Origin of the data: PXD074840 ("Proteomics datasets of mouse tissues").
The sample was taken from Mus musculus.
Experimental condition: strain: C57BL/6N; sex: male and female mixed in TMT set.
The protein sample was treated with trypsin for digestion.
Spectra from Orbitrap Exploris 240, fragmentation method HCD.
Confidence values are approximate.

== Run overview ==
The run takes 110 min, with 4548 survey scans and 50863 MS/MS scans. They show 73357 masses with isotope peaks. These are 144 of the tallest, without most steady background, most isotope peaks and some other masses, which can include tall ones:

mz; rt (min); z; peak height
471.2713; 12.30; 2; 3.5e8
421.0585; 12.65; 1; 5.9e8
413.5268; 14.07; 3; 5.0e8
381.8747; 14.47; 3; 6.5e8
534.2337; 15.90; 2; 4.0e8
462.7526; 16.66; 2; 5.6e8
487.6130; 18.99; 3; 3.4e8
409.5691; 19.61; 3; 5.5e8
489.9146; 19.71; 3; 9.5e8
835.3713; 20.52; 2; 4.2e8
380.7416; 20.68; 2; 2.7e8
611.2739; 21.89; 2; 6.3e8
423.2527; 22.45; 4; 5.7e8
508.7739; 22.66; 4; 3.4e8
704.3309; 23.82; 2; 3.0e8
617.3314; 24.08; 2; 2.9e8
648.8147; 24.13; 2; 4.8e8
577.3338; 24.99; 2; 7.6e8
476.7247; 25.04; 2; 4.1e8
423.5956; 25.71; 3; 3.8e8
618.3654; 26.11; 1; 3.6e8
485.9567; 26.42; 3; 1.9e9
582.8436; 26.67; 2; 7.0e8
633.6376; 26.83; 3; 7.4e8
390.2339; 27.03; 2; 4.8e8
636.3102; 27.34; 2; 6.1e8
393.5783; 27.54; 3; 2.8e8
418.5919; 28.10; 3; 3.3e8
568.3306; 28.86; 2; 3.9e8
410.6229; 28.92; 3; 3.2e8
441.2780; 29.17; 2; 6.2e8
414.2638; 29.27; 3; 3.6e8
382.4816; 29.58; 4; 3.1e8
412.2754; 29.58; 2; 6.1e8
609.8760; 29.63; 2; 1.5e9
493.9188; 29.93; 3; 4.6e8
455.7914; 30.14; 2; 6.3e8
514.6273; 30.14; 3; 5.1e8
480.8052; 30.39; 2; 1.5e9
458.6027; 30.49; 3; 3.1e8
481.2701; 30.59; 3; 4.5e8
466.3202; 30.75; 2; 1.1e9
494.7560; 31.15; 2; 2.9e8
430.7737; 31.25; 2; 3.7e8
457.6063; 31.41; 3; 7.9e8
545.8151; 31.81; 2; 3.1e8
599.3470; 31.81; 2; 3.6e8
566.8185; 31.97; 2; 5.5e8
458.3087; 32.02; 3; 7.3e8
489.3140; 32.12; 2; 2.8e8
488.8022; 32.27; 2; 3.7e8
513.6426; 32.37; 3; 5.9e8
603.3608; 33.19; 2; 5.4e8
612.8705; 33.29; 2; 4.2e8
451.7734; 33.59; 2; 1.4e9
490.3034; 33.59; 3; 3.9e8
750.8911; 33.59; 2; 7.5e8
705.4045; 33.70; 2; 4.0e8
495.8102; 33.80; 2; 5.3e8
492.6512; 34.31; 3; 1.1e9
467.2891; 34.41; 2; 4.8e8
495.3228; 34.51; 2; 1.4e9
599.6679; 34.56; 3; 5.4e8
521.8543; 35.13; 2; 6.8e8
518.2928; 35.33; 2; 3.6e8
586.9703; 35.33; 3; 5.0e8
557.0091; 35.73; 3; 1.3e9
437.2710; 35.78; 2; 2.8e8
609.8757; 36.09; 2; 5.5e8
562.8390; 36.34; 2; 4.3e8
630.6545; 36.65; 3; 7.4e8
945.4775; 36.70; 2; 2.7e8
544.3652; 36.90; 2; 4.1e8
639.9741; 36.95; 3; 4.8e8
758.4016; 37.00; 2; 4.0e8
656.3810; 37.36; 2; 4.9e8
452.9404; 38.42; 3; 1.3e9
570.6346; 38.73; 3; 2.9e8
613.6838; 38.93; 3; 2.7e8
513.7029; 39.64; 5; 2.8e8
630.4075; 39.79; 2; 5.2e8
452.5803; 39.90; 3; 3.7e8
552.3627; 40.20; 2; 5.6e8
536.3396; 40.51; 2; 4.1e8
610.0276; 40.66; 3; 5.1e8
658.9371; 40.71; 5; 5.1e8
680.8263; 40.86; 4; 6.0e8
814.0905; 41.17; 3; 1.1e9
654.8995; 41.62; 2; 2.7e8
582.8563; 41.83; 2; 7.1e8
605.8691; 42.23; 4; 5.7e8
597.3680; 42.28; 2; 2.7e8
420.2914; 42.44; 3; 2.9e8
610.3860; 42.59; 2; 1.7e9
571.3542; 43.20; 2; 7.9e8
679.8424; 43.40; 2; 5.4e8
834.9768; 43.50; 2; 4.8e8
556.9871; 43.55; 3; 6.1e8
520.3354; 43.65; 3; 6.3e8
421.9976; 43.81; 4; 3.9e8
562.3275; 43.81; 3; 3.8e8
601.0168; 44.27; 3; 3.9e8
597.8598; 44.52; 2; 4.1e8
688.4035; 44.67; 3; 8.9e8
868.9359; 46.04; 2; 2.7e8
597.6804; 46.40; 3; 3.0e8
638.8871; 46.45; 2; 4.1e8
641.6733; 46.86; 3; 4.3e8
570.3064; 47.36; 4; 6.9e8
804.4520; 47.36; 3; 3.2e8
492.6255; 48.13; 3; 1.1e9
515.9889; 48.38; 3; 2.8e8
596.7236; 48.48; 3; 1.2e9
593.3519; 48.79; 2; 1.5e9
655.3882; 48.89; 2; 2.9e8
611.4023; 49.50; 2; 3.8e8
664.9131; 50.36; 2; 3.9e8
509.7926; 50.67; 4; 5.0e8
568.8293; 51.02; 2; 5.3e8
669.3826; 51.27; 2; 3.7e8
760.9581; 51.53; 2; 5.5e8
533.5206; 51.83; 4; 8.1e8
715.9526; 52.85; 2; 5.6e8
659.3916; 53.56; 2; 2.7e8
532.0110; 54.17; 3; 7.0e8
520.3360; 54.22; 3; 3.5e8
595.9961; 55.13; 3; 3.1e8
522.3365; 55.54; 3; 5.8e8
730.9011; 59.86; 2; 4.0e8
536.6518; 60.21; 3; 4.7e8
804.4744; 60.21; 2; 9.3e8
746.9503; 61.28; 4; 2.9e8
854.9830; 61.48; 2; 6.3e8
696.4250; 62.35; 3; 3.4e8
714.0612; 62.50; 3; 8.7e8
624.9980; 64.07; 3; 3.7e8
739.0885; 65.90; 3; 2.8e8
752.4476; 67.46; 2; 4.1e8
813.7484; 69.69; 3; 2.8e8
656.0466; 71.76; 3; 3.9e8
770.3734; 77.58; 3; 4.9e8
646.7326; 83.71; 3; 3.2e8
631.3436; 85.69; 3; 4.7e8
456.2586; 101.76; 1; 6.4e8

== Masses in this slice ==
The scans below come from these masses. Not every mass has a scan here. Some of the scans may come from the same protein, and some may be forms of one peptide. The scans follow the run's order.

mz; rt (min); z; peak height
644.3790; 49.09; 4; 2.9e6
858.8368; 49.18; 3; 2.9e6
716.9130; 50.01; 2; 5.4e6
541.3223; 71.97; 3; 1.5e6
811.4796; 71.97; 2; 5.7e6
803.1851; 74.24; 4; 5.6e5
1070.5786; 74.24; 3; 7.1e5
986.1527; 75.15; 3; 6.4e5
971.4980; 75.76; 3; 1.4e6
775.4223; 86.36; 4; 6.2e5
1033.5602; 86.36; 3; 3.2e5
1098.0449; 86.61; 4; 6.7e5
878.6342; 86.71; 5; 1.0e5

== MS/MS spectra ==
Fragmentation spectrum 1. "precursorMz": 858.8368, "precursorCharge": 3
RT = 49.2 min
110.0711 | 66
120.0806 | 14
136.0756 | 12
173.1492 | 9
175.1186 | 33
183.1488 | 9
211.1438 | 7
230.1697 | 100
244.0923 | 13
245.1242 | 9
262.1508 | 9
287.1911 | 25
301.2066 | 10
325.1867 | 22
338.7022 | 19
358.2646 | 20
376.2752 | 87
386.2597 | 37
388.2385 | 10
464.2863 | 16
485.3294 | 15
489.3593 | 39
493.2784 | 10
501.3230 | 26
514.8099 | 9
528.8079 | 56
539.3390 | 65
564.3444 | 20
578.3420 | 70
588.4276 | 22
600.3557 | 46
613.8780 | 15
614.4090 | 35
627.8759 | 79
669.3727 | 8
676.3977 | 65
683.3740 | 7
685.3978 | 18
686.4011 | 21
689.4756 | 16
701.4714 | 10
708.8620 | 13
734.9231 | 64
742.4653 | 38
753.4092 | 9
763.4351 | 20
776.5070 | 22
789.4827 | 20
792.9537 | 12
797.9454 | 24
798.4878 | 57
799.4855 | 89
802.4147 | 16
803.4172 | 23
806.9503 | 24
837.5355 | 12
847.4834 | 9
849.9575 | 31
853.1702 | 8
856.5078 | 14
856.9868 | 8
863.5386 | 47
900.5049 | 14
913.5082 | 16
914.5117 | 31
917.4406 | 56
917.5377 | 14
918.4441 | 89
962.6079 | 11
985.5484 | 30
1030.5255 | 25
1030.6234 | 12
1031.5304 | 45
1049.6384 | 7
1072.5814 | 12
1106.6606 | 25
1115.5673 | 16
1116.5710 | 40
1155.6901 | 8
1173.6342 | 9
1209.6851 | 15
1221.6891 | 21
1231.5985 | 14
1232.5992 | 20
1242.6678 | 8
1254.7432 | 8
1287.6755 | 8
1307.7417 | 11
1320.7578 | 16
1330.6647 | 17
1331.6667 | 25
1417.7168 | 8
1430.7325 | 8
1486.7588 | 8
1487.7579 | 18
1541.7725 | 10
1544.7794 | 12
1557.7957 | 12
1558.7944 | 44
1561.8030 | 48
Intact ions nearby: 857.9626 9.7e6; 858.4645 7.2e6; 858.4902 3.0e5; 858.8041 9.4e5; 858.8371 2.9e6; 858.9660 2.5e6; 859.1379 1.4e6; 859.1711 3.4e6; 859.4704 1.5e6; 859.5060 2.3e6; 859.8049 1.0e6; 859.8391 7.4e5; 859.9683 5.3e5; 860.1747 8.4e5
Peak labels: 376.2752 is y1 +K(tmt); 489.3593 is y2 +L; 588.4276 is y3 +V; 689.4756 is y4 +T; 776.5070 is y5 +S; 863.5386 is y6 +S; 962.6079 is y7 +V; 1049.6384 is y8 +S; 1106.6606 is y9 +G; 1221.6891 is y10 +D; 1320.7578 is y11 +V; 287.1911 is b1 +(tmt)-G; 701.4714 is b3 +GK(tmt); 464.2863 is b5(2+) +PE; 528.8079 is b6(2+) +E; 578.3420 is b7(2+) +V; 1254.7432 is b8 +V; 627.8759 is b8(2+); 734.9231 is b10(2+) +VD; 763.4351 is b11(2+) +G; 806.9503 is b12(2+) +S; 358.2646 is y1-H2O; 797.9454 is b12-H2O(2+); 847.4834 is b13-H2O(2+); 230.1697 is whole tag
Sequence: (tmt)-GGK(tmt)PEEVVVDGSVSSTVLK(tmt) - 99%

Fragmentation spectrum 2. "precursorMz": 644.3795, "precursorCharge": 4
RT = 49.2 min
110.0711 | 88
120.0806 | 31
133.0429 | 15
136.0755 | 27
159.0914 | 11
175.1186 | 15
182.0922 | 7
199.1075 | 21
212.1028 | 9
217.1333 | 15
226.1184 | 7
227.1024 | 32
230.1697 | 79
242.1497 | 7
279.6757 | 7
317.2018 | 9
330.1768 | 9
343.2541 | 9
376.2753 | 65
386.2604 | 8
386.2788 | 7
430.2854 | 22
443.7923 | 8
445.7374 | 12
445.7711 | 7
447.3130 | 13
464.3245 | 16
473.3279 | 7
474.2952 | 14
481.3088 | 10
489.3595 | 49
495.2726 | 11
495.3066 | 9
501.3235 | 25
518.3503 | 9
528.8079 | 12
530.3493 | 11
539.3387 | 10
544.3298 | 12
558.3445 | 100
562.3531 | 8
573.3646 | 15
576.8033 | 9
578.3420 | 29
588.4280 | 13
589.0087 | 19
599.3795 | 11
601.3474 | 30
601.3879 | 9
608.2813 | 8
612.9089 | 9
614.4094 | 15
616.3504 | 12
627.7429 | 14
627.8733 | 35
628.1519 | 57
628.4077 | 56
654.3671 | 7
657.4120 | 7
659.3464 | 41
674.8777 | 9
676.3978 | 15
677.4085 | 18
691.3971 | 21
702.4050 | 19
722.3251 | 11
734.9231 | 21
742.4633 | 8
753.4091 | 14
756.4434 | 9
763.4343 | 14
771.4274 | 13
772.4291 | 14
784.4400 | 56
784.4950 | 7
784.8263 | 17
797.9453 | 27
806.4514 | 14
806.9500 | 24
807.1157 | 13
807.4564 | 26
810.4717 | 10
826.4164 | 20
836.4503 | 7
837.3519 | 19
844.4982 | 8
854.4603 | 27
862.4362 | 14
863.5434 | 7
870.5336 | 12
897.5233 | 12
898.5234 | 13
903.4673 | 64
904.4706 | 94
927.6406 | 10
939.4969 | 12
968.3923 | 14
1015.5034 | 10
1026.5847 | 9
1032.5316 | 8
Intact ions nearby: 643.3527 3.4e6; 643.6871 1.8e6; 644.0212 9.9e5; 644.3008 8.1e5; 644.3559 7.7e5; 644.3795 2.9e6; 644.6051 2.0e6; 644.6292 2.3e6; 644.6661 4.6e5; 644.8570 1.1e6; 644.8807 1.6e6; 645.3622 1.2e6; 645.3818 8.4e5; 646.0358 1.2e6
The same neutral mass as scan 1, at another charge and at about the same time. Shared peaks include that scan's b8(2+), b10(2+), b11(2+), b12(2+), y1, y2, y3 and y6.
Peak labels: 376.2753 is y1 +K(tmt); 489.3595 is y2 +L; 588.4280 is y3 +V; 863.5434 is y6 +SST; 528.8079 is b6(2+); 578.3420 is b7(2+) +V; 627.8733 is b8(2+) +V; 677.4085 is b9(2+) +V; 734.9231 is b10(2+) +D; 763.4343 is b11(2+) +G; 806.9500 is b12(2+) +S; 797.9453 is b12-H2O(2+); 230.1697 is whole tag; 807.4564 is b12(2+) isotope
Sequence: (tmt)-GGK(tmt)PEEVVVDGSVSSTVLK(tmt) - 99%
Probably mixed in: (tmt)-SLQPEIQPFPQTASR (3+), giving 175.1186 is y1; 430.2854 is b2; 558.3445 is b3; 659.3464 is y6; 784.4400 is b5; 897.5233 is b6; 903.4673 is y8

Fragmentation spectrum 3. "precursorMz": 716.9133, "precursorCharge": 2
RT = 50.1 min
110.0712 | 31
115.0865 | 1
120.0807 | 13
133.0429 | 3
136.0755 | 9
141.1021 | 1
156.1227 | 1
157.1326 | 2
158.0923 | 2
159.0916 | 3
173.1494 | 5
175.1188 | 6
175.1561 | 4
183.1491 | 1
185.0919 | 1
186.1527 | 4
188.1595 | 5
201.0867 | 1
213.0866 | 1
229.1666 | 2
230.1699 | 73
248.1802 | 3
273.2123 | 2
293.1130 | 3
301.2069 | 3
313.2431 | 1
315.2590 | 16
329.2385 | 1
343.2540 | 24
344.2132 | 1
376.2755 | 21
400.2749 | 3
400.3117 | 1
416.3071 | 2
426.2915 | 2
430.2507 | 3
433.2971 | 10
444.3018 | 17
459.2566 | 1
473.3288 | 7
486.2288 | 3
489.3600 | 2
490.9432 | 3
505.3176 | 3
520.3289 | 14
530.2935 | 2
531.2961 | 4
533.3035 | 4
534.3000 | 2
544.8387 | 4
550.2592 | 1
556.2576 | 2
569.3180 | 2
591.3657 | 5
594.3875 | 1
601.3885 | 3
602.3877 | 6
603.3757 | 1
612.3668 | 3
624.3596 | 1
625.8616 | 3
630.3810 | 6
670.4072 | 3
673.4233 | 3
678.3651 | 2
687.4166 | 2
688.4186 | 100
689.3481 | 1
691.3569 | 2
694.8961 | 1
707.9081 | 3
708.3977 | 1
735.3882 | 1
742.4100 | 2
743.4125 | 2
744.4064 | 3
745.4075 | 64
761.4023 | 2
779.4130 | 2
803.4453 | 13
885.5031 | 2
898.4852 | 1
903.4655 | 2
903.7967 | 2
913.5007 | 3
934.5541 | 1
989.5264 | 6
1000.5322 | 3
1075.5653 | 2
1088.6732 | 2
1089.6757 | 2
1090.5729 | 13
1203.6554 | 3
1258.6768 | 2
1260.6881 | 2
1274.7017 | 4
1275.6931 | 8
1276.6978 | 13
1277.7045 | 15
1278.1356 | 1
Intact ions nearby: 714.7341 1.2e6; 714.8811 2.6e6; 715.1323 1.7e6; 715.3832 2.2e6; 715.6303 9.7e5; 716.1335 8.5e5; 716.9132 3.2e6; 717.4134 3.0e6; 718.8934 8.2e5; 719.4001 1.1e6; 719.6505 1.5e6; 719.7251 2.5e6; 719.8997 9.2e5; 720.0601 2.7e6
Peak labels: 376.2755 is y1 +K(tmt); 433.2971 is y2 +G; 520.3289 is y3 +S; 591.3657 is y4 +A; 688.4186 is y5 +P; 803.4453 is y6 +D; 989.5264 is y7 +W; 1090.5729 is y8 +T; 343.2540 is b1 +(tmt)-L; 444.3018 is b2 +T; 630.3810 is b3 +W; 745.4075 is b4 +D; 913.5007 is b6 +PA; 1000.5322 is b7 +S; 670.4072 is y5-H2O; 426.2915 is b2-H2O; 612.3668 is b3-H2O; 315.2590 is a1; 416.3071 is a2; 602.3877 is a3; 885.5031 is a6; 707.9081 is prec-H2O(2+); 708.3977 is prec-NH3(2+); 185.0919 is internal DP-CO; 213.0866 is internal DP; 159.0916 is imm W; 230.1699 is whole tag
Sequence: (tmt)-LTWDPASGK(tmt) - 99%

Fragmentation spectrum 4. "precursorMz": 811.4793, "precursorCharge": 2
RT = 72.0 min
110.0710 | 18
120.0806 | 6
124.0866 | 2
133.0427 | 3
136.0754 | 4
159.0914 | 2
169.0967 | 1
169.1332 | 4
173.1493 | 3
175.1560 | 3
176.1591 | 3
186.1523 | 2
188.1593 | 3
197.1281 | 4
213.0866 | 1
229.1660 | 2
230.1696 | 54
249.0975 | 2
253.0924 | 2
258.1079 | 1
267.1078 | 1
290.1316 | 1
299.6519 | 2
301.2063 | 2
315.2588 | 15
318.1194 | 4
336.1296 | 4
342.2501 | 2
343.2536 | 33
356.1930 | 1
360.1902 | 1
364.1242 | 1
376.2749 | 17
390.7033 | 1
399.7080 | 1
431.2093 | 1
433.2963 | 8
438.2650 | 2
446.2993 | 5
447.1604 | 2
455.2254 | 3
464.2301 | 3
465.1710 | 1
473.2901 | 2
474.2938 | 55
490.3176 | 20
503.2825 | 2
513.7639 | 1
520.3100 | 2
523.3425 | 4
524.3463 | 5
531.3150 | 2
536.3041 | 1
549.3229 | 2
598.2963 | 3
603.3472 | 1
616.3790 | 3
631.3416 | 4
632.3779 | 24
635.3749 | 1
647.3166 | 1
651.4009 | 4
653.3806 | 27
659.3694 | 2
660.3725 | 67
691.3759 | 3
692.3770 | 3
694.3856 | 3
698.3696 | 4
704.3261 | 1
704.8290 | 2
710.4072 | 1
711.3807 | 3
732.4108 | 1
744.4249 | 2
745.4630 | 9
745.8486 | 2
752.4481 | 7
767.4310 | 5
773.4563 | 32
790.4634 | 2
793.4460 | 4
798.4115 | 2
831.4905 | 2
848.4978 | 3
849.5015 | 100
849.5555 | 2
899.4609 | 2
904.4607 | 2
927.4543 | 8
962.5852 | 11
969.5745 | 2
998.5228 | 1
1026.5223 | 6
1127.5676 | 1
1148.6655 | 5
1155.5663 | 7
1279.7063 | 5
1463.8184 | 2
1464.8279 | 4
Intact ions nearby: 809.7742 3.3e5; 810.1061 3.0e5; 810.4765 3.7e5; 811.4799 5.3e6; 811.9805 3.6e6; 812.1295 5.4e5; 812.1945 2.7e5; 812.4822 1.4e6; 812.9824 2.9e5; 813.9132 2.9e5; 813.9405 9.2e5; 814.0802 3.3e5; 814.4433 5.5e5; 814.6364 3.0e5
Peak labels: 376.2749 is y1 +K(tmt); 433.2963 is y2 +G; 490.3176 is y3 +G; 653.3806 is y4 +Y; 752.4481 is y5 +V; 849.5015 is y6 +P; 962.5852 is y7 +I; 1148.6655 is y8 +W; 1279.7063 is y9 +M; 343.2536 is b1 +(tmt)-L; 474.2938 is b2 +M; 660.3725 is b3 +W; 773.4563 is b4 +I; 969.5745 is b6 +PV; 473.2901 is y3-NH3; 635.3749 is y4-H2O; 315.2588 is a1; 446.2993 is a2; 632.3779 is a3; 745.4630 is a4; 169.1332 is internal PV-CO; 197.1281 is internal PV; 360.1902 is internal PVY; 431.2093 is internal MWI; 136.0754 is imm Y; 159.0914 is imm W; 230.1696 is whole tag
Sequence: (tmt)-LMWIPVYGGK(tmt) - 99%

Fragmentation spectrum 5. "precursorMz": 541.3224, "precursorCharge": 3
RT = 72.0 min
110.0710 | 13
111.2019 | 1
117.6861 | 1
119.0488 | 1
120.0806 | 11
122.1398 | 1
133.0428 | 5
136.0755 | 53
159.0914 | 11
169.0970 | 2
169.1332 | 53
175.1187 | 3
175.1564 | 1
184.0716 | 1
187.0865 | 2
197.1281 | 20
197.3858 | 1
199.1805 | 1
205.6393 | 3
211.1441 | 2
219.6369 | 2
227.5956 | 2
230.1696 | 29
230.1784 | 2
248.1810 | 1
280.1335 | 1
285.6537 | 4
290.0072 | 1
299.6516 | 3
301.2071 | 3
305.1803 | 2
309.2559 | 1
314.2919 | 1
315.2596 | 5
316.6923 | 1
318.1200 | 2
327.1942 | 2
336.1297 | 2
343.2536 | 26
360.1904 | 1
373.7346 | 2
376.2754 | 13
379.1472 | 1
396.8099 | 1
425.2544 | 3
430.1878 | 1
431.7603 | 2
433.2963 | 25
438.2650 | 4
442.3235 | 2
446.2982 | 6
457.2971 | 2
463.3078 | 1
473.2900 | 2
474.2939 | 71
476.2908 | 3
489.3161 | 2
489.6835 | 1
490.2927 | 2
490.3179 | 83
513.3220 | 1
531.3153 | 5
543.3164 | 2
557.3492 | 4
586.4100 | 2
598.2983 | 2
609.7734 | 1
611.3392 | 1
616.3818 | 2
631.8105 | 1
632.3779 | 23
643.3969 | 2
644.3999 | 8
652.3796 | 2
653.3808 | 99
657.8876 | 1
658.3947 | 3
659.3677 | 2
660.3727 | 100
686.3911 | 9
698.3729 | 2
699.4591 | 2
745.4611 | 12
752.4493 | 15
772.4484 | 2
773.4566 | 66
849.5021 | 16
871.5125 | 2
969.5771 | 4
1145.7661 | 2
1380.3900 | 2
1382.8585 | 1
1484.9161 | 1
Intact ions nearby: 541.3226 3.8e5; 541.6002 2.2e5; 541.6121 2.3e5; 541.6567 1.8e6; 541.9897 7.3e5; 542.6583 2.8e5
Same neutral mass as scan 4, at another charge and at about the same time. The peaks in common include scan 4's b4, b6, y1, y2, y3, y4, y5 and y6.
Peak labels: 376.2754 is y1 +K(tmt); 433.2963 is y2 +G; 490.3179 is y3 +G; 653.3808 is y4 +Y; 327.1942 is y4(2+); 752.4493 is y5 +V; 849.5021 is y6 +P; 425.2544 is y6(2+); 343.2536 is b1 +(tmt)-L; 474.2939 is b2 +M; 660.3727 is b3 +W; 773.4566 is b4 +I; 969.5771 is b6 +PV; 473.2900 is y3-NH3; 315.2596 is a1; 446.2982 is a2; 632.3779 is a3; 745.4611 is a4; 169.1332 is internal PV-CO; 197.1281 is internal PV; 211.1441 is internal IP; 360.1904 is internal PVY; 136.0755 is imm Y; 159.0914 is imm W; 230.1696 is whole tag
Sequence: (tmt)-LMWIPVYGGK(tmt) - 99%

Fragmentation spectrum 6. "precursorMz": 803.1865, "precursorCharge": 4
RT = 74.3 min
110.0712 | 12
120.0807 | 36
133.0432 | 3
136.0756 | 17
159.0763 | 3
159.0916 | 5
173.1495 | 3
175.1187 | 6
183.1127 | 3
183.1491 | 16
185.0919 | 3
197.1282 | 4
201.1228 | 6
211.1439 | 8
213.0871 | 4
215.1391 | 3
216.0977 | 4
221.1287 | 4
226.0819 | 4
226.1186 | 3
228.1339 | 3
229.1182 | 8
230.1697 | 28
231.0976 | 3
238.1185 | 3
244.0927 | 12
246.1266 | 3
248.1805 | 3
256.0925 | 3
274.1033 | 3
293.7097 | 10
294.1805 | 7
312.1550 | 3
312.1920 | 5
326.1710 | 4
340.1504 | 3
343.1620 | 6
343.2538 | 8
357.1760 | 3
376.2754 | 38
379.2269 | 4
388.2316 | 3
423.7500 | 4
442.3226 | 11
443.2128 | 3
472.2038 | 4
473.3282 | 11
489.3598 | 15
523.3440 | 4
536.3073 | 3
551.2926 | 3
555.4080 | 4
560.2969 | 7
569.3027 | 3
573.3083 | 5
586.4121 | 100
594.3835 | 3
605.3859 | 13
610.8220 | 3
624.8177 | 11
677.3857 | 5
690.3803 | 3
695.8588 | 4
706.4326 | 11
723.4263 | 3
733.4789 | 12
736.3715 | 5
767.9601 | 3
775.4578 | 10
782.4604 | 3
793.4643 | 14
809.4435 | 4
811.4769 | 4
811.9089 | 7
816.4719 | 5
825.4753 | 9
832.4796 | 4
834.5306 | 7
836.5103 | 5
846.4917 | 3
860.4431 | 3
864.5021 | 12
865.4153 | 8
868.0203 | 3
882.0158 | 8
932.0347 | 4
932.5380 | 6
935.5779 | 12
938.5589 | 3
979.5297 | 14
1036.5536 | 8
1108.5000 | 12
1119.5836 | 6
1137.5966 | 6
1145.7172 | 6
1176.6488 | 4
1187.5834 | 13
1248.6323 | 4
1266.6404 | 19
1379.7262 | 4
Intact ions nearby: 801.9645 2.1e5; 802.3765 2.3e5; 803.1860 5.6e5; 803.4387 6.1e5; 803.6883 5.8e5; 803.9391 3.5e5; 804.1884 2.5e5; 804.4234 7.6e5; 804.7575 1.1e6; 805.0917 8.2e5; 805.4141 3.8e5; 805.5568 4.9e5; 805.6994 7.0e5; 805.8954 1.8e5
Peak labels: 376.2754 is y1 +K(tmt); 489.3598 is y2 +L; 586.4121 is y3 +P; 293.7097 is y3(2+); 733.4789 is y4 +F; 834.5306 is y5 +T; 935.5779 is y6 +T; 1145.7172 is y8 +PI; 343.2538 is b1 +(tmt)-I; 442.3226 is b2 +V; 605.3859 is b3 +Y; 706.4326 is b4 +T; 793.4643 is b5 +S; 864.5021 is b6 +A; 979.5297 is b7 +D; 1036.5536 is b8 +G; 1137.5966 is b9 +T; 1266.6404 is b10 +E; 1379.7262 is b11 +I; 775.4578 is b5-H2O; 846.4917 is b6-H2O; 1119.5836 is b9-H2O; 1248.6323 is b10-H2O; 836.5103 is a6; 159.0763 is internal SA; 183.1491 is internal PI-CO; 185.0919 is internal DP-CO; 197.1282 is internal IT-H2O; 201.1228 is internal EV-CO; 211.1439 is internal PI; 213.0871 is internal DP; 215.1391 is internal IT; 216.0977 is internal NE-CO; 226.0819 is internal NE-H2O; 228.1339 is internal IN; 229.1182 is internal EV; 231.0976 is internal TE; 244.0927 is internal NE; 256.0925 is internal SAD-H2O; 274.1033 is internal SAD; 294.1805 is internal PIT-H2O; 312.1550 is internal VDP; 312.1920 is internal PIT; 326.1710 is internal DPI; 343.1620 is internal NEV; 357.1760 is internal EIN; 443.2128 is internal VEVD; 472.2038 is internal NEVE; 120.0807 is imm F; 136.0756 is imm Y; 230.1697 is whole tag
Sequence: (tmt)-IVYTSADGTEINEVEVDPITTFPLK(tmt) - 99%

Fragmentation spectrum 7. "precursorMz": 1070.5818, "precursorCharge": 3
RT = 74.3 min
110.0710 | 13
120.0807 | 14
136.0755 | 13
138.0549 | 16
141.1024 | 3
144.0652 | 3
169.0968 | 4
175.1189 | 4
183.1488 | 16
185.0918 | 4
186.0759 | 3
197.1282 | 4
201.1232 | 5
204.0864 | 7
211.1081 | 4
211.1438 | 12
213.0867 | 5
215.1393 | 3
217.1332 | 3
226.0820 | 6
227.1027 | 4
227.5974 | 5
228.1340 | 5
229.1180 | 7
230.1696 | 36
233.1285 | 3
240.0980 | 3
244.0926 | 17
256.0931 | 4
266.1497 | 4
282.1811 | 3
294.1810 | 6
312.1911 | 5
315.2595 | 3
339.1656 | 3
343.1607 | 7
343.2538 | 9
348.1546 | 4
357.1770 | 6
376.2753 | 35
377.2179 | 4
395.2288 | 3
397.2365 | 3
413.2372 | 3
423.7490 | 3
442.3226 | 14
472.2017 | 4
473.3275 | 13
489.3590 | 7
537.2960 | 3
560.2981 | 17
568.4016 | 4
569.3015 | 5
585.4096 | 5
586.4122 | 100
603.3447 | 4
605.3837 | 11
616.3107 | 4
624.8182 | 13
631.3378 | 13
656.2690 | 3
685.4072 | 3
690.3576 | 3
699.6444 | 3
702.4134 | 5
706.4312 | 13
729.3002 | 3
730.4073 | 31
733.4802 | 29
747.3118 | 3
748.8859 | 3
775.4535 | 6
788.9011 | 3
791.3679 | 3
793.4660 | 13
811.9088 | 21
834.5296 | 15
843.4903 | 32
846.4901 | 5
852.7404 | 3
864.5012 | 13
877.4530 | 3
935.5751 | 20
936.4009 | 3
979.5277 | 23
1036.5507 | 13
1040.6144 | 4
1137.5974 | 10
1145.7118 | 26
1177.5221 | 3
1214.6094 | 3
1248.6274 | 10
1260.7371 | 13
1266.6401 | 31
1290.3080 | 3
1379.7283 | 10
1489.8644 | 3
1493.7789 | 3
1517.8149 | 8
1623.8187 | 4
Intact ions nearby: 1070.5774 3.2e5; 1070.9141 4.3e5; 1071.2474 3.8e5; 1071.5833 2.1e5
The same neutral mass as scan 6, at another charge and at about the same time. The peaks in common include that scan's b11, y1, y2, y3, y4, y5, y6 and y8.
Peak labels: 376.2753 is y1 +K(tmt); 489.3590 is y2 +L; 586.4122 is y3 +P; 733.4802 is y4 +F; 834.5296 is y5 +T; 935.5751 is y6 +T; 1145.7118 is y8 +PI; 1260.7371 is y9 +D; 343.2538 is b1 +(tmt)-I; 442.3226 is b2 +V; 605.3837 is b3 +Y; 706.4312 is b4 +T; 793.4660 is b5 +S; 864.5012 is b6 +A; 979.5277 is b7 +D; 1036.5507 is b8 +G; 1137.5974 is b9 +T; 1266.6401 is b10 +E; 1379.7283 is b11 +I; 1493.7789 is b12 +N; 568.4016 is y3-H2O; 775.4535 is b5-H2O; 846.4901 is b6-H2O; 1248.6274 is b10-H2O; 315.2595 is a1; 183.1488 is internal PI-CO; 185.0918 is internal DP-CO; 197.1282 is internal IT-H2O; 201.1232 is internal EV-CO; 211.1081 is internal EV-H2O; 211.1438 is internal PI; 213.0867 is internal DP; 215.1393 is internal IT; 226.0820 is internal NE-H2O; 228.1340 is internal IN; 229.1180 is internal EV; 244.0926 is internal NE; 294.1810 is internal PIT-H2O; 312.1911 is internal PIT; 339.1656 is internal EIN-H2O; 343.1607 is internal NEV; 357.1770 is internal EIN; 413.2372 is internal PITT; 472.2017 is internal NEVE; 120.0807 is imm F; 136.0755 is imm Y; 230.1696 is whole tag
Sequence: (tmt)-IVYTSADGTEINEVEVDPITTFPLK(tmt) - 99%

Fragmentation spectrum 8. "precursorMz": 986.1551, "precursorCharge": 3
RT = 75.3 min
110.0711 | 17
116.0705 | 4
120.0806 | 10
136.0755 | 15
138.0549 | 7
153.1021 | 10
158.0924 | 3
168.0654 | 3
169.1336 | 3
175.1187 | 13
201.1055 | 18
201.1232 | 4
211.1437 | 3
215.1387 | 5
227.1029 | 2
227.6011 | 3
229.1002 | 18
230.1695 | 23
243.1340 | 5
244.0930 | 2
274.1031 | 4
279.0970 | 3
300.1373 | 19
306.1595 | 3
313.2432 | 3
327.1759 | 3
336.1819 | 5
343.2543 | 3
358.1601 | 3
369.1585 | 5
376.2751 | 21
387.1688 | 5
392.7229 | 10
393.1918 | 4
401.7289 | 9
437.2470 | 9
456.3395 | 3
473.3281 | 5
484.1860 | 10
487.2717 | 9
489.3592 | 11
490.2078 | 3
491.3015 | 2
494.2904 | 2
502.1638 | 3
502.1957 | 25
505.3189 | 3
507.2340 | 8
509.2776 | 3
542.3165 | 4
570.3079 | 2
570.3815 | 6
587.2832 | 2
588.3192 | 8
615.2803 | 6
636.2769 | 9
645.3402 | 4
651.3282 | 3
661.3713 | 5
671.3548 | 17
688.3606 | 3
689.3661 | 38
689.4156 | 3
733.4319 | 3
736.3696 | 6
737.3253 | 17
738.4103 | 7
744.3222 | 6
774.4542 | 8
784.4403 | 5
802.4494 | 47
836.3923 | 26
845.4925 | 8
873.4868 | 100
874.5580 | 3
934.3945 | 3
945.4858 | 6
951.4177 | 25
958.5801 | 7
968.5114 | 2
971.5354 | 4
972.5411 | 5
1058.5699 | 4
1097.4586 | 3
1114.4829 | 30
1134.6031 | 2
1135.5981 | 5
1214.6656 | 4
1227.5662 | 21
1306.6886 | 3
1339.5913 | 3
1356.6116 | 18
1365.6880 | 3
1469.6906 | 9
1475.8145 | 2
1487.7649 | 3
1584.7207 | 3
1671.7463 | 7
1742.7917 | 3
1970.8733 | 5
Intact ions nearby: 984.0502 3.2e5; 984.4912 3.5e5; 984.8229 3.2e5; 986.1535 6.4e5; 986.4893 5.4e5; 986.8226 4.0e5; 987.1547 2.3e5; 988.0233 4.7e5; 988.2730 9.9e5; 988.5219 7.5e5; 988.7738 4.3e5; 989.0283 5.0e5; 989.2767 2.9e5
Peak labels: 175.1187 is y1 +R; 306.1595 is y2 +M; 393.1918 is y3 +S; 507.2340 is y4 +N; 636.2769 is y5 +E; 737.3253 is y6 +T; 836.3923 is y7 +V; 951.4177 is y8 +D; 1114.4829 is y9 +Y; 1227.5662 is y10 +L; 1356.6116 is y11 +E; 1469.6906 is y12 +L; 1584.7207 is y13 +D; 1671.7463 is y14 +S; 1742.7917 is y15 +A; 1970.8733 is y17 +PM; 487.2717 is b3 +(tmt)-GAE; 588.3192 is b4 +T; 689.3661 is b5 +T; 802.4494 is b6 +L; 873.4868 is b7 +A; 1214.6656 is b10 +LPM; 1487.7649 is b13 +ASD; 158.0924 is y1-NH3; 490.2078 is y4-NH3; 934.3945 is y8-NH3; 1097.4586 is y9-NH3; 1339.5913 is y11-NH3; 570.3079 is b4-H2O; 671.3548 is b5-H2O; 784.4403 is b6-H2O; 661.3713 is a5; 774.4542 is a6; 845.4925 is a7; 201.1055 is internal PM-CO; 201.1232 is internal VT; 211.1437 is internal LP; 215.1387 is internal TL; 229.1002 is internal PM; 243.1340 is internal LE; 244.0930 is internal EN; 274.1031 is internal ASD; 279.0970 is internal YD; 300.1373 is internal PMA; 358.1601 is internal DLE; 387.1688 is internal PMAS; 502.1957 is internal PMASD; 615.2803 is internal PMASDL; 136.0755 is imm Y; 230.1695 is whole tag
Sequence: (tmt)-GAETTLALPMASDLELYDVTENSMR - 99%

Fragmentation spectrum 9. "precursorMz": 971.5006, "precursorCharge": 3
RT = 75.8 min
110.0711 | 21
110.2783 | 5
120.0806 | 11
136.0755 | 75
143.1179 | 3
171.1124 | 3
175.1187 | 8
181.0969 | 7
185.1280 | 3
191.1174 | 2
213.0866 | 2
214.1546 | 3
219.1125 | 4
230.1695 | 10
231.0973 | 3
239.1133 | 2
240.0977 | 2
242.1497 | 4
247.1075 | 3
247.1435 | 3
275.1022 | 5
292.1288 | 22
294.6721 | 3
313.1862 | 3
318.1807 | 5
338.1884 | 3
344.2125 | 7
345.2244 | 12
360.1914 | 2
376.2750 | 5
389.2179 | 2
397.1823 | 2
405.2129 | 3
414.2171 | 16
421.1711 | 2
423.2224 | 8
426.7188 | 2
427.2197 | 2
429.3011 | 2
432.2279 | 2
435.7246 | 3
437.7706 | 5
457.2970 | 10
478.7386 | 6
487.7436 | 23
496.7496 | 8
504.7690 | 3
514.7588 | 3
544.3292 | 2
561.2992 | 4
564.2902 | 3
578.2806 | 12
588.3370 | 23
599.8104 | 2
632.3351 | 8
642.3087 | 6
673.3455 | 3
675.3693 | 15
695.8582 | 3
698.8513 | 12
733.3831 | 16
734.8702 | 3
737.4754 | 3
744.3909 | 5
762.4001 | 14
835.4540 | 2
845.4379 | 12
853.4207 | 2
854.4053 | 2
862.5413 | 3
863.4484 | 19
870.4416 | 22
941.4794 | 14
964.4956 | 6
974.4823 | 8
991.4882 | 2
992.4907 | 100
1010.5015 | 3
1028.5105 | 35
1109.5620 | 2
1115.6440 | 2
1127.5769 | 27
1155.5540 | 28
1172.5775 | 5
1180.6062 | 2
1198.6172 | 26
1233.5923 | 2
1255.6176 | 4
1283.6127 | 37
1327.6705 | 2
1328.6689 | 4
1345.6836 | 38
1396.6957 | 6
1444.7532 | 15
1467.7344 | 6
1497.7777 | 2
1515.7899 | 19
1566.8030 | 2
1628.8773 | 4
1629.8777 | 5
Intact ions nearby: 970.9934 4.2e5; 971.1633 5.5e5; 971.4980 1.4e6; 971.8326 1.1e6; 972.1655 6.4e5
Peak labels: 175.1187 is y1 +R; 345.2244 is y3 +GL; 561.2992 is y5 +SE; 632.3351 is y6 +A; 733.3831 is y7 +T; 870.4416 is y8 +H; 435.7246 is y8(2+); 941.4794 is y9 +A; 1028.5105 is y10 +S; 514.7588 is y10(2+); 1127.5769 is y11 +V; 564.2902 is y11(2+); 1198.6172 is y12 +A; 599.8104 is y12(2+); 1345.6836 is y13 +F; 673.3455 is y13(2+); 1444.7532 is y14 +V; 1515.7899 is y15 +A; 1628.8773 is y16 +I; 344.2125 is b1 +(tmt)-N; 457.2970 is b2 +L; 588.3370 is b3 +M; 675.3693 is b4 +S; 762.4001 is b5 +S; 863.4484 is b6 +T; 992.4907 is b7 +E; 1155.5540 is b8 +Y; 1283.6127 is b9 +Q; 1396.6957 is b10 +I; 1467.7344 is b11 +A; 1566.8030 is b12 +V; 853.4207 is y8-NH3; 426.7188 is y8-H2O(2+); 1010.5015 is y10-H2O; 1109.5620 is y11-H2O; 1180.6062 is y12-H2O; 1327.6705 is y13-H2O; 1328.6689 is y13-NH3; 1497.7777 is y15-H2O; 744.3909 is b5-H2O; 845.4379 is b6-H2O; 974.4823 is b7-H2O; 429.3011 is a2; 835.4540 is a6; 964.4956 is a7; 1255.6176 is a9; 143.1179 is internal AV-CO; 171.1124 is internal AV; 185.1280 is internal IA; 191.1174 is internal FA-CO; 213.0866 is internal TE-H2O; 214.1546 is internal QI-CO; 219.1125 is internal FA; 231.0973 is internal TE; 239.1133 is internal HT; 242.1497 is internal QI; 247.1435 is internal VF; 292.1288 is internal YQ; 313.1862 is internal QIA; 318.1807 is internal AVF; 389.2179 is internal AVFA; 397.1823 is internal SAHT; 405.2129 is internal YQI; 421.1711 is internal EYQ; 110.0711 is imm H; 120.0806 is imm F; 136.0755 is imm Y; 230.1695 is whole tag; 427.2197 is y8-H2O(2+) isotope; 1629.8777 is y16 isotope
Sequence: (tmt)-NLMSSTEYQIAVFAVSAHTASEGLR with an M+1 precursor - 99%

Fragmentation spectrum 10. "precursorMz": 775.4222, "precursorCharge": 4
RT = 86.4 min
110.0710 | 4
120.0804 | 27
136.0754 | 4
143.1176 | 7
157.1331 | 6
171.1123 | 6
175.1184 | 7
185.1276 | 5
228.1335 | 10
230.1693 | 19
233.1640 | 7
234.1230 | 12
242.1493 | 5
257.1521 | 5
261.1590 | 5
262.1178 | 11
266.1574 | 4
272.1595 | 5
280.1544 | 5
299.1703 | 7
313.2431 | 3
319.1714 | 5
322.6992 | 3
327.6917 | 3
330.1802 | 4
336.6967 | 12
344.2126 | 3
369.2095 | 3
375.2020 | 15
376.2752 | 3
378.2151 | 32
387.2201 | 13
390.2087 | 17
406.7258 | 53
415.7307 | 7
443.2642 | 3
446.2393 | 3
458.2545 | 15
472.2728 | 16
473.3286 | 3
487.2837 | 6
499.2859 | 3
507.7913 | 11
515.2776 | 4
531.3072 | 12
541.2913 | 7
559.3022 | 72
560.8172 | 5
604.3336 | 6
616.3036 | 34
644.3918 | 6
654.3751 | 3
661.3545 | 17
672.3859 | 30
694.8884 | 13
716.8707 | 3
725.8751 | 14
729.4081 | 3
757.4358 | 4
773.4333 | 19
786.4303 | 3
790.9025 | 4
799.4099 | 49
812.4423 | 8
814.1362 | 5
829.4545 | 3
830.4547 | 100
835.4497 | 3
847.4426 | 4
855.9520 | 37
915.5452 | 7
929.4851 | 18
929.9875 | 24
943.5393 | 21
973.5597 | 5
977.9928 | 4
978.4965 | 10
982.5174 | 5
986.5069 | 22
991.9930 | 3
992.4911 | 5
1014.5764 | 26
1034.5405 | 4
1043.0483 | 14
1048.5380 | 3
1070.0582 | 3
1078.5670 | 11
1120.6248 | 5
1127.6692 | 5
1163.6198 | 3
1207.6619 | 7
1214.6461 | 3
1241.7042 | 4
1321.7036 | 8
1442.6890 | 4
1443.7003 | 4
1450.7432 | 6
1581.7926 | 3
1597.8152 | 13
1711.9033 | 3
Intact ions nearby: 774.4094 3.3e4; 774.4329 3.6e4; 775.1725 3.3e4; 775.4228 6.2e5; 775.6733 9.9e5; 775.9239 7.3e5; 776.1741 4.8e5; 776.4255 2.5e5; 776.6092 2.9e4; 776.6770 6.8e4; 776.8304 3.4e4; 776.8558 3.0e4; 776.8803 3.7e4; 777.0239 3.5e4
Peak labels: 175.1184 is y1 +R; 319.1714 is y3 +GS; 390.2087 is y4 +A; 616.3036 is y6 +PE; 973.5597 is y7 +K(tmt); 487.2837 is y7(2+); 1120.6248 is y8 +F; 560.8172 is y8(2+); 1207.6619 is y9 +S; 604.3336 is y9(2+); 1321.7036 is y10 +N; 661.3545 is y10(2+); 1450.7432 is y11 +E; 725.8751 is y11(2+); 1597.8152 is y12 +F; 799.4099 is y12(2+); 855.9520 is y13(2+) +I; 929.4851 is y14(2+) +F; 986.5069 is y15(2+) +N; 1043.0483 is y16(2+) +L; 1078.5670 is y17(2+) +A; 1163.6198 is y19(2+) +GL; 344.2126 is b2 +(tmt)-GG; 458.2545 is b3 +N; 559.3022 is b4 +T; 672.3859 is b5 +L; 773.4333 is b6 +T; 830.4547 is b7 +G; 943.5393 is b8 +L; 1014.5764 is b9 +A; 1127.6692 is b10 +L; 1241.7042 is b11 +N; 716.8707 is y11-H2O(2+); 790.9025 is y12-NH3(2+); 847.4426 is y13-NH3(2+); 977.9928 is y15-NH3(2+); 1034.5405 is y16-NH3(2+); 1070.0582 is y17-NH3(2+); 541.2913 is b4-H2O; 654.3751 is b5-H2O; 812.4423 is b7-H2O; 531.3072 is a4; 644.3918 is a5; 915.5452 is a8; 143.1176 is internal GL-CO; 157.1331 is internal LA-CO; 171.1123 is internal GL; 185.1276 is internal LA; 228.1335 is internal LN; 233.1640 is internal FI-CO; 234.1230 is internal NF-CO; 242.1493 is internal GLA; 261.1590 is internal FI; 262.1178 is internal NF; 272.1595 is internal LTG; 299.1703 is internal ALN; 375.2020 is internal LNF; 446.2393 is internal ALNF; 120.0804 is imm F; 230.1693 is whole tag; 929.9875 is y14(2+) isotope
Sequence: (tmt)-GGNTLTGLALNFIFENSFK(tmt)PEAGSR - 99%

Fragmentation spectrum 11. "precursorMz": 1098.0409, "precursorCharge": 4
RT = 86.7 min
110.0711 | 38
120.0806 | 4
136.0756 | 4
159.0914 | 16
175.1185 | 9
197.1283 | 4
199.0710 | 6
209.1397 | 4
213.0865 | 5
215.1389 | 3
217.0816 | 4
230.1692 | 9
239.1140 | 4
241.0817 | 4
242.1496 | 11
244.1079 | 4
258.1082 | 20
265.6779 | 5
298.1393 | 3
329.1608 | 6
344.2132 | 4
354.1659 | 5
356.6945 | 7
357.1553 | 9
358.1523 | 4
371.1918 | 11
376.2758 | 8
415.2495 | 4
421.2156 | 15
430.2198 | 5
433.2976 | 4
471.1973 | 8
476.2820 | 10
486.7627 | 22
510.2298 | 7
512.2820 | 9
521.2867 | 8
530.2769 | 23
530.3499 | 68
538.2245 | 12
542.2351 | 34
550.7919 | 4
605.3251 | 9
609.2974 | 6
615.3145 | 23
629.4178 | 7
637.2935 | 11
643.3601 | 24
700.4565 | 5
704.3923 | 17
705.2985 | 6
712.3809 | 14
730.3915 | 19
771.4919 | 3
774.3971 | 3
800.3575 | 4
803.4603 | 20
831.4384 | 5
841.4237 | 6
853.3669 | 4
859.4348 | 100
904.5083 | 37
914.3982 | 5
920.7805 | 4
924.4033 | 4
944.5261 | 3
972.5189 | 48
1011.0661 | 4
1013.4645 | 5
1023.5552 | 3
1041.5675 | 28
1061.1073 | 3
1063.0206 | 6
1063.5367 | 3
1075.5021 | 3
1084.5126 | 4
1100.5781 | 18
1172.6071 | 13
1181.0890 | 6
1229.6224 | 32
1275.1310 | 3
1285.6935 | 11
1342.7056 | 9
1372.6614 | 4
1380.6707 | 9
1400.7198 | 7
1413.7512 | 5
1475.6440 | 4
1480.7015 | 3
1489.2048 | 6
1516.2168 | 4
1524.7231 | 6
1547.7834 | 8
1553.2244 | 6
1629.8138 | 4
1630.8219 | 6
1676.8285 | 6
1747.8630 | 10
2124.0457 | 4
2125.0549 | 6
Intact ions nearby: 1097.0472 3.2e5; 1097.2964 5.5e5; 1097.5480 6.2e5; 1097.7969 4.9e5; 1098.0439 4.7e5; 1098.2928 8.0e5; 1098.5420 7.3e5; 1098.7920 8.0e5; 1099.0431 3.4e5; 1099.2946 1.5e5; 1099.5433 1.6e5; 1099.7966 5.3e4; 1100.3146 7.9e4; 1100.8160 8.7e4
Peak labels: 175.1185 is y1 +R; 476.2820 is y4 +SLT; 605.3251 is y5 +E; 704.3923 is y6 +V; 803.4603 is y7 +V; 904.5083 is y8 +T; 1041.5675 is y9 +H; 521.2867 is y9(2+); 1172.6071 is y10 +M; 1285.6935 is y11 +L; 1400.7198 is y12 +D; 1547.7834 is y13 +F; 774.3971 is y13(2+); 1676.8285 is y14 +E; 1747.8630 is y15 +A; 2124.0457 is y18 +YNV; 1380.6707 is y24(2+); 920.7805 is y24(3+); 344.2132 is b1 +(tmt)-N; 415.2495 is b2 +A; 530.2769 is b3 +D; 643.3601 is b4 +L; 730.3915 is b5 +S; 859.4348 is b6 +E; 972.5189 is b7 +L; 1100.5781 is b8 +Q; 1229.6224 is b9 +E; 1342.7056 is b10 +I; 1413.7512 is b11 +A; 1629.8138 is b13 +SE; 1023.5552 is y9-H2O; 512.2820 is y9-H2O(2+); 712.3809 is b5-H2O; 841.4237 is b6-H2O; 1075.5021 is b18-NH3(2+); 831.4384 is a6; 944.5261 is a7; 197.1283 is internal LT-H2O; 199.0710 is internal SE-H2O; 213.0865 is internal PD; 215.1389 is internal LT; 217.0816 is internal SE; 239.1140 is internal TH; 242.1496 is internal LQ; 258.1082 is internal QE; 371.1918 is internal ELQ; 538.2245 is internal PDSTH; 637.2935 is internal PDSTHV; 110.0711 is imm H; 120.0806 is imm F; 136.0756 is imm Y; 230.1692 is whole tag; 1630.8219 is b13 isotope; 2125.0549 is y18 isotope
Sequence: (tmt)-NADLSELQEIASEPDSTHVYNVAEFDLMHTVVESLTR - 99%

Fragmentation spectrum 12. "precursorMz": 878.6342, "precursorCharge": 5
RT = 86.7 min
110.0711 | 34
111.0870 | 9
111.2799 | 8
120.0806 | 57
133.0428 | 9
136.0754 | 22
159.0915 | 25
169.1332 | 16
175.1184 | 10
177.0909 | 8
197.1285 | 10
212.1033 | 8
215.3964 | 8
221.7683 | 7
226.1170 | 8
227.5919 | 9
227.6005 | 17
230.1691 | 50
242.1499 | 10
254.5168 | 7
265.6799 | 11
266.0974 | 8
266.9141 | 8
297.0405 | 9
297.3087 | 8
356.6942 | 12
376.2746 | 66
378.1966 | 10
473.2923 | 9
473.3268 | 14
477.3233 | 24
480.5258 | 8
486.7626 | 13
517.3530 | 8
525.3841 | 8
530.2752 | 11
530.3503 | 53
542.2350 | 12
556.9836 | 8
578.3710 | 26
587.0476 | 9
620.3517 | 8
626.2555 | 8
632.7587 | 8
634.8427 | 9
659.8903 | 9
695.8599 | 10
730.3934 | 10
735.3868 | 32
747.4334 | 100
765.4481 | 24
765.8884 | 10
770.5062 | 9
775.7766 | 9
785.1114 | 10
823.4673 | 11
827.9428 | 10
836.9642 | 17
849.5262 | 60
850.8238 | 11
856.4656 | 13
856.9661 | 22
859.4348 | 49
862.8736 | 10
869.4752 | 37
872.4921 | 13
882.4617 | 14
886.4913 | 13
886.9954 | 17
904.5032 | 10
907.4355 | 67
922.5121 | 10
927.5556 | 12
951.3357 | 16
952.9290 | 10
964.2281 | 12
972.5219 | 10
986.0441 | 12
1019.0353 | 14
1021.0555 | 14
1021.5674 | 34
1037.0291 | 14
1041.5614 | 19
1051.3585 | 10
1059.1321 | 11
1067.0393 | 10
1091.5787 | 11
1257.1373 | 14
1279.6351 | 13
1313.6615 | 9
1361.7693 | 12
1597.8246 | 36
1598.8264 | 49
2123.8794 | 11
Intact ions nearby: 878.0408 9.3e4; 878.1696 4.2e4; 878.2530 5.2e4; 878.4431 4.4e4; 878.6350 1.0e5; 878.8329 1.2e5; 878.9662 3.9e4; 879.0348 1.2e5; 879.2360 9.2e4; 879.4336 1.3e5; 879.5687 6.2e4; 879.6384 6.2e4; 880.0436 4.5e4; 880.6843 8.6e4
The same neutral mass as scan 11, in a different charge state and at about the same time. Shared peaks include that scan's b3, b5, b6, b7, y1, y8 and y9.
Peak labels: 175.1184 is y1 +R; 904.5032 is y8; 1041.5614 is y9 +H; 530.2752 is b3 +(tmt)-NAD; 730.3934 is b5 +LS; 859.4348 is b6 +E; 972.5219 is b7 +L; 886.4913 is y8-H2O; 634.8427 is y11-NH3(2+); 765.8884 is y13-NH3(2+); 110.0711 is imm H; 120.0806 is imm F; 136.0754 is imm Y; 230.1691 is whole tag
Sequence: (tmt)-NADLSELQEIASEPDSTHVYNVAEFDLMHTVVESLTR - 60%; something unlisted - 40%

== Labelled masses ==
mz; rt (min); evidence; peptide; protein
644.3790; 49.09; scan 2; (tmt)-GGK(tmt)PEEVVVDGSVSSTVLK(tmt); Col14a1
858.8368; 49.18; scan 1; (tmt)-GGK(tmt)PEEVVVDGSVSSTVLK(tmt); Col14a1
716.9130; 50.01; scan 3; (tmt)-LTWDPASGK(tmt); Col14a1
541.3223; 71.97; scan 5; (tmt)-LMWIPVYGGK(tmt); Col14a1
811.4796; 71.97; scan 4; (tmt)-LMWIPVYGGK(tmt); Col14a1
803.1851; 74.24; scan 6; (tmt)-IVYTSADGTEINEVEVDPITTFPLK(tmt); Col14a1
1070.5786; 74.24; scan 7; (tmt)-IVYTSADGTEINEVEVDPITTFPLK(tmt); Col14a1
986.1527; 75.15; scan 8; (tmt)-GAETTLALPMASDLELYDVTENSMR; Col14a1
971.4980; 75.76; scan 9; (tmt)-NLMSSTEYQIAVFAVSAHTASEGLR with an M+1 precursor; Col14a1
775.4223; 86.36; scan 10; (tmt)-GGNTLTGLALNFIFENSFK(tmt)PEAGSR; Col14a1
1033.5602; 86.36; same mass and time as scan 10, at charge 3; (tmt)-GGNTLTGLALNFIFENSFK(tmt)PEAGSR; Col14a1
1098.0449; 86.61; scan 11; (tmt)-NADLSELQEIASEPDSTHVYNVAEFDLMHTVVESLTR; Col14a1
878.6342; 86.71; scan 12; (tmt)-NADLSELQEIASEPDSTHVYNVAEFDLMHTVVESLTR (uncertain); Col14a1, if the peptide is right

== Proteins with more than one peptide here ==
- Scans 1, 2, 3, 4, 5, 6, 7, 8, 9, 10 and 11: 8 peptides of Collagen alpha-1(XIV) chain (Col14a1, Q80X19). These scans cover residues 233-257, 297-333, 393-461, 554-562, 568-592 and 657-666 of its 1797 residues. Scan 12 may belong here too.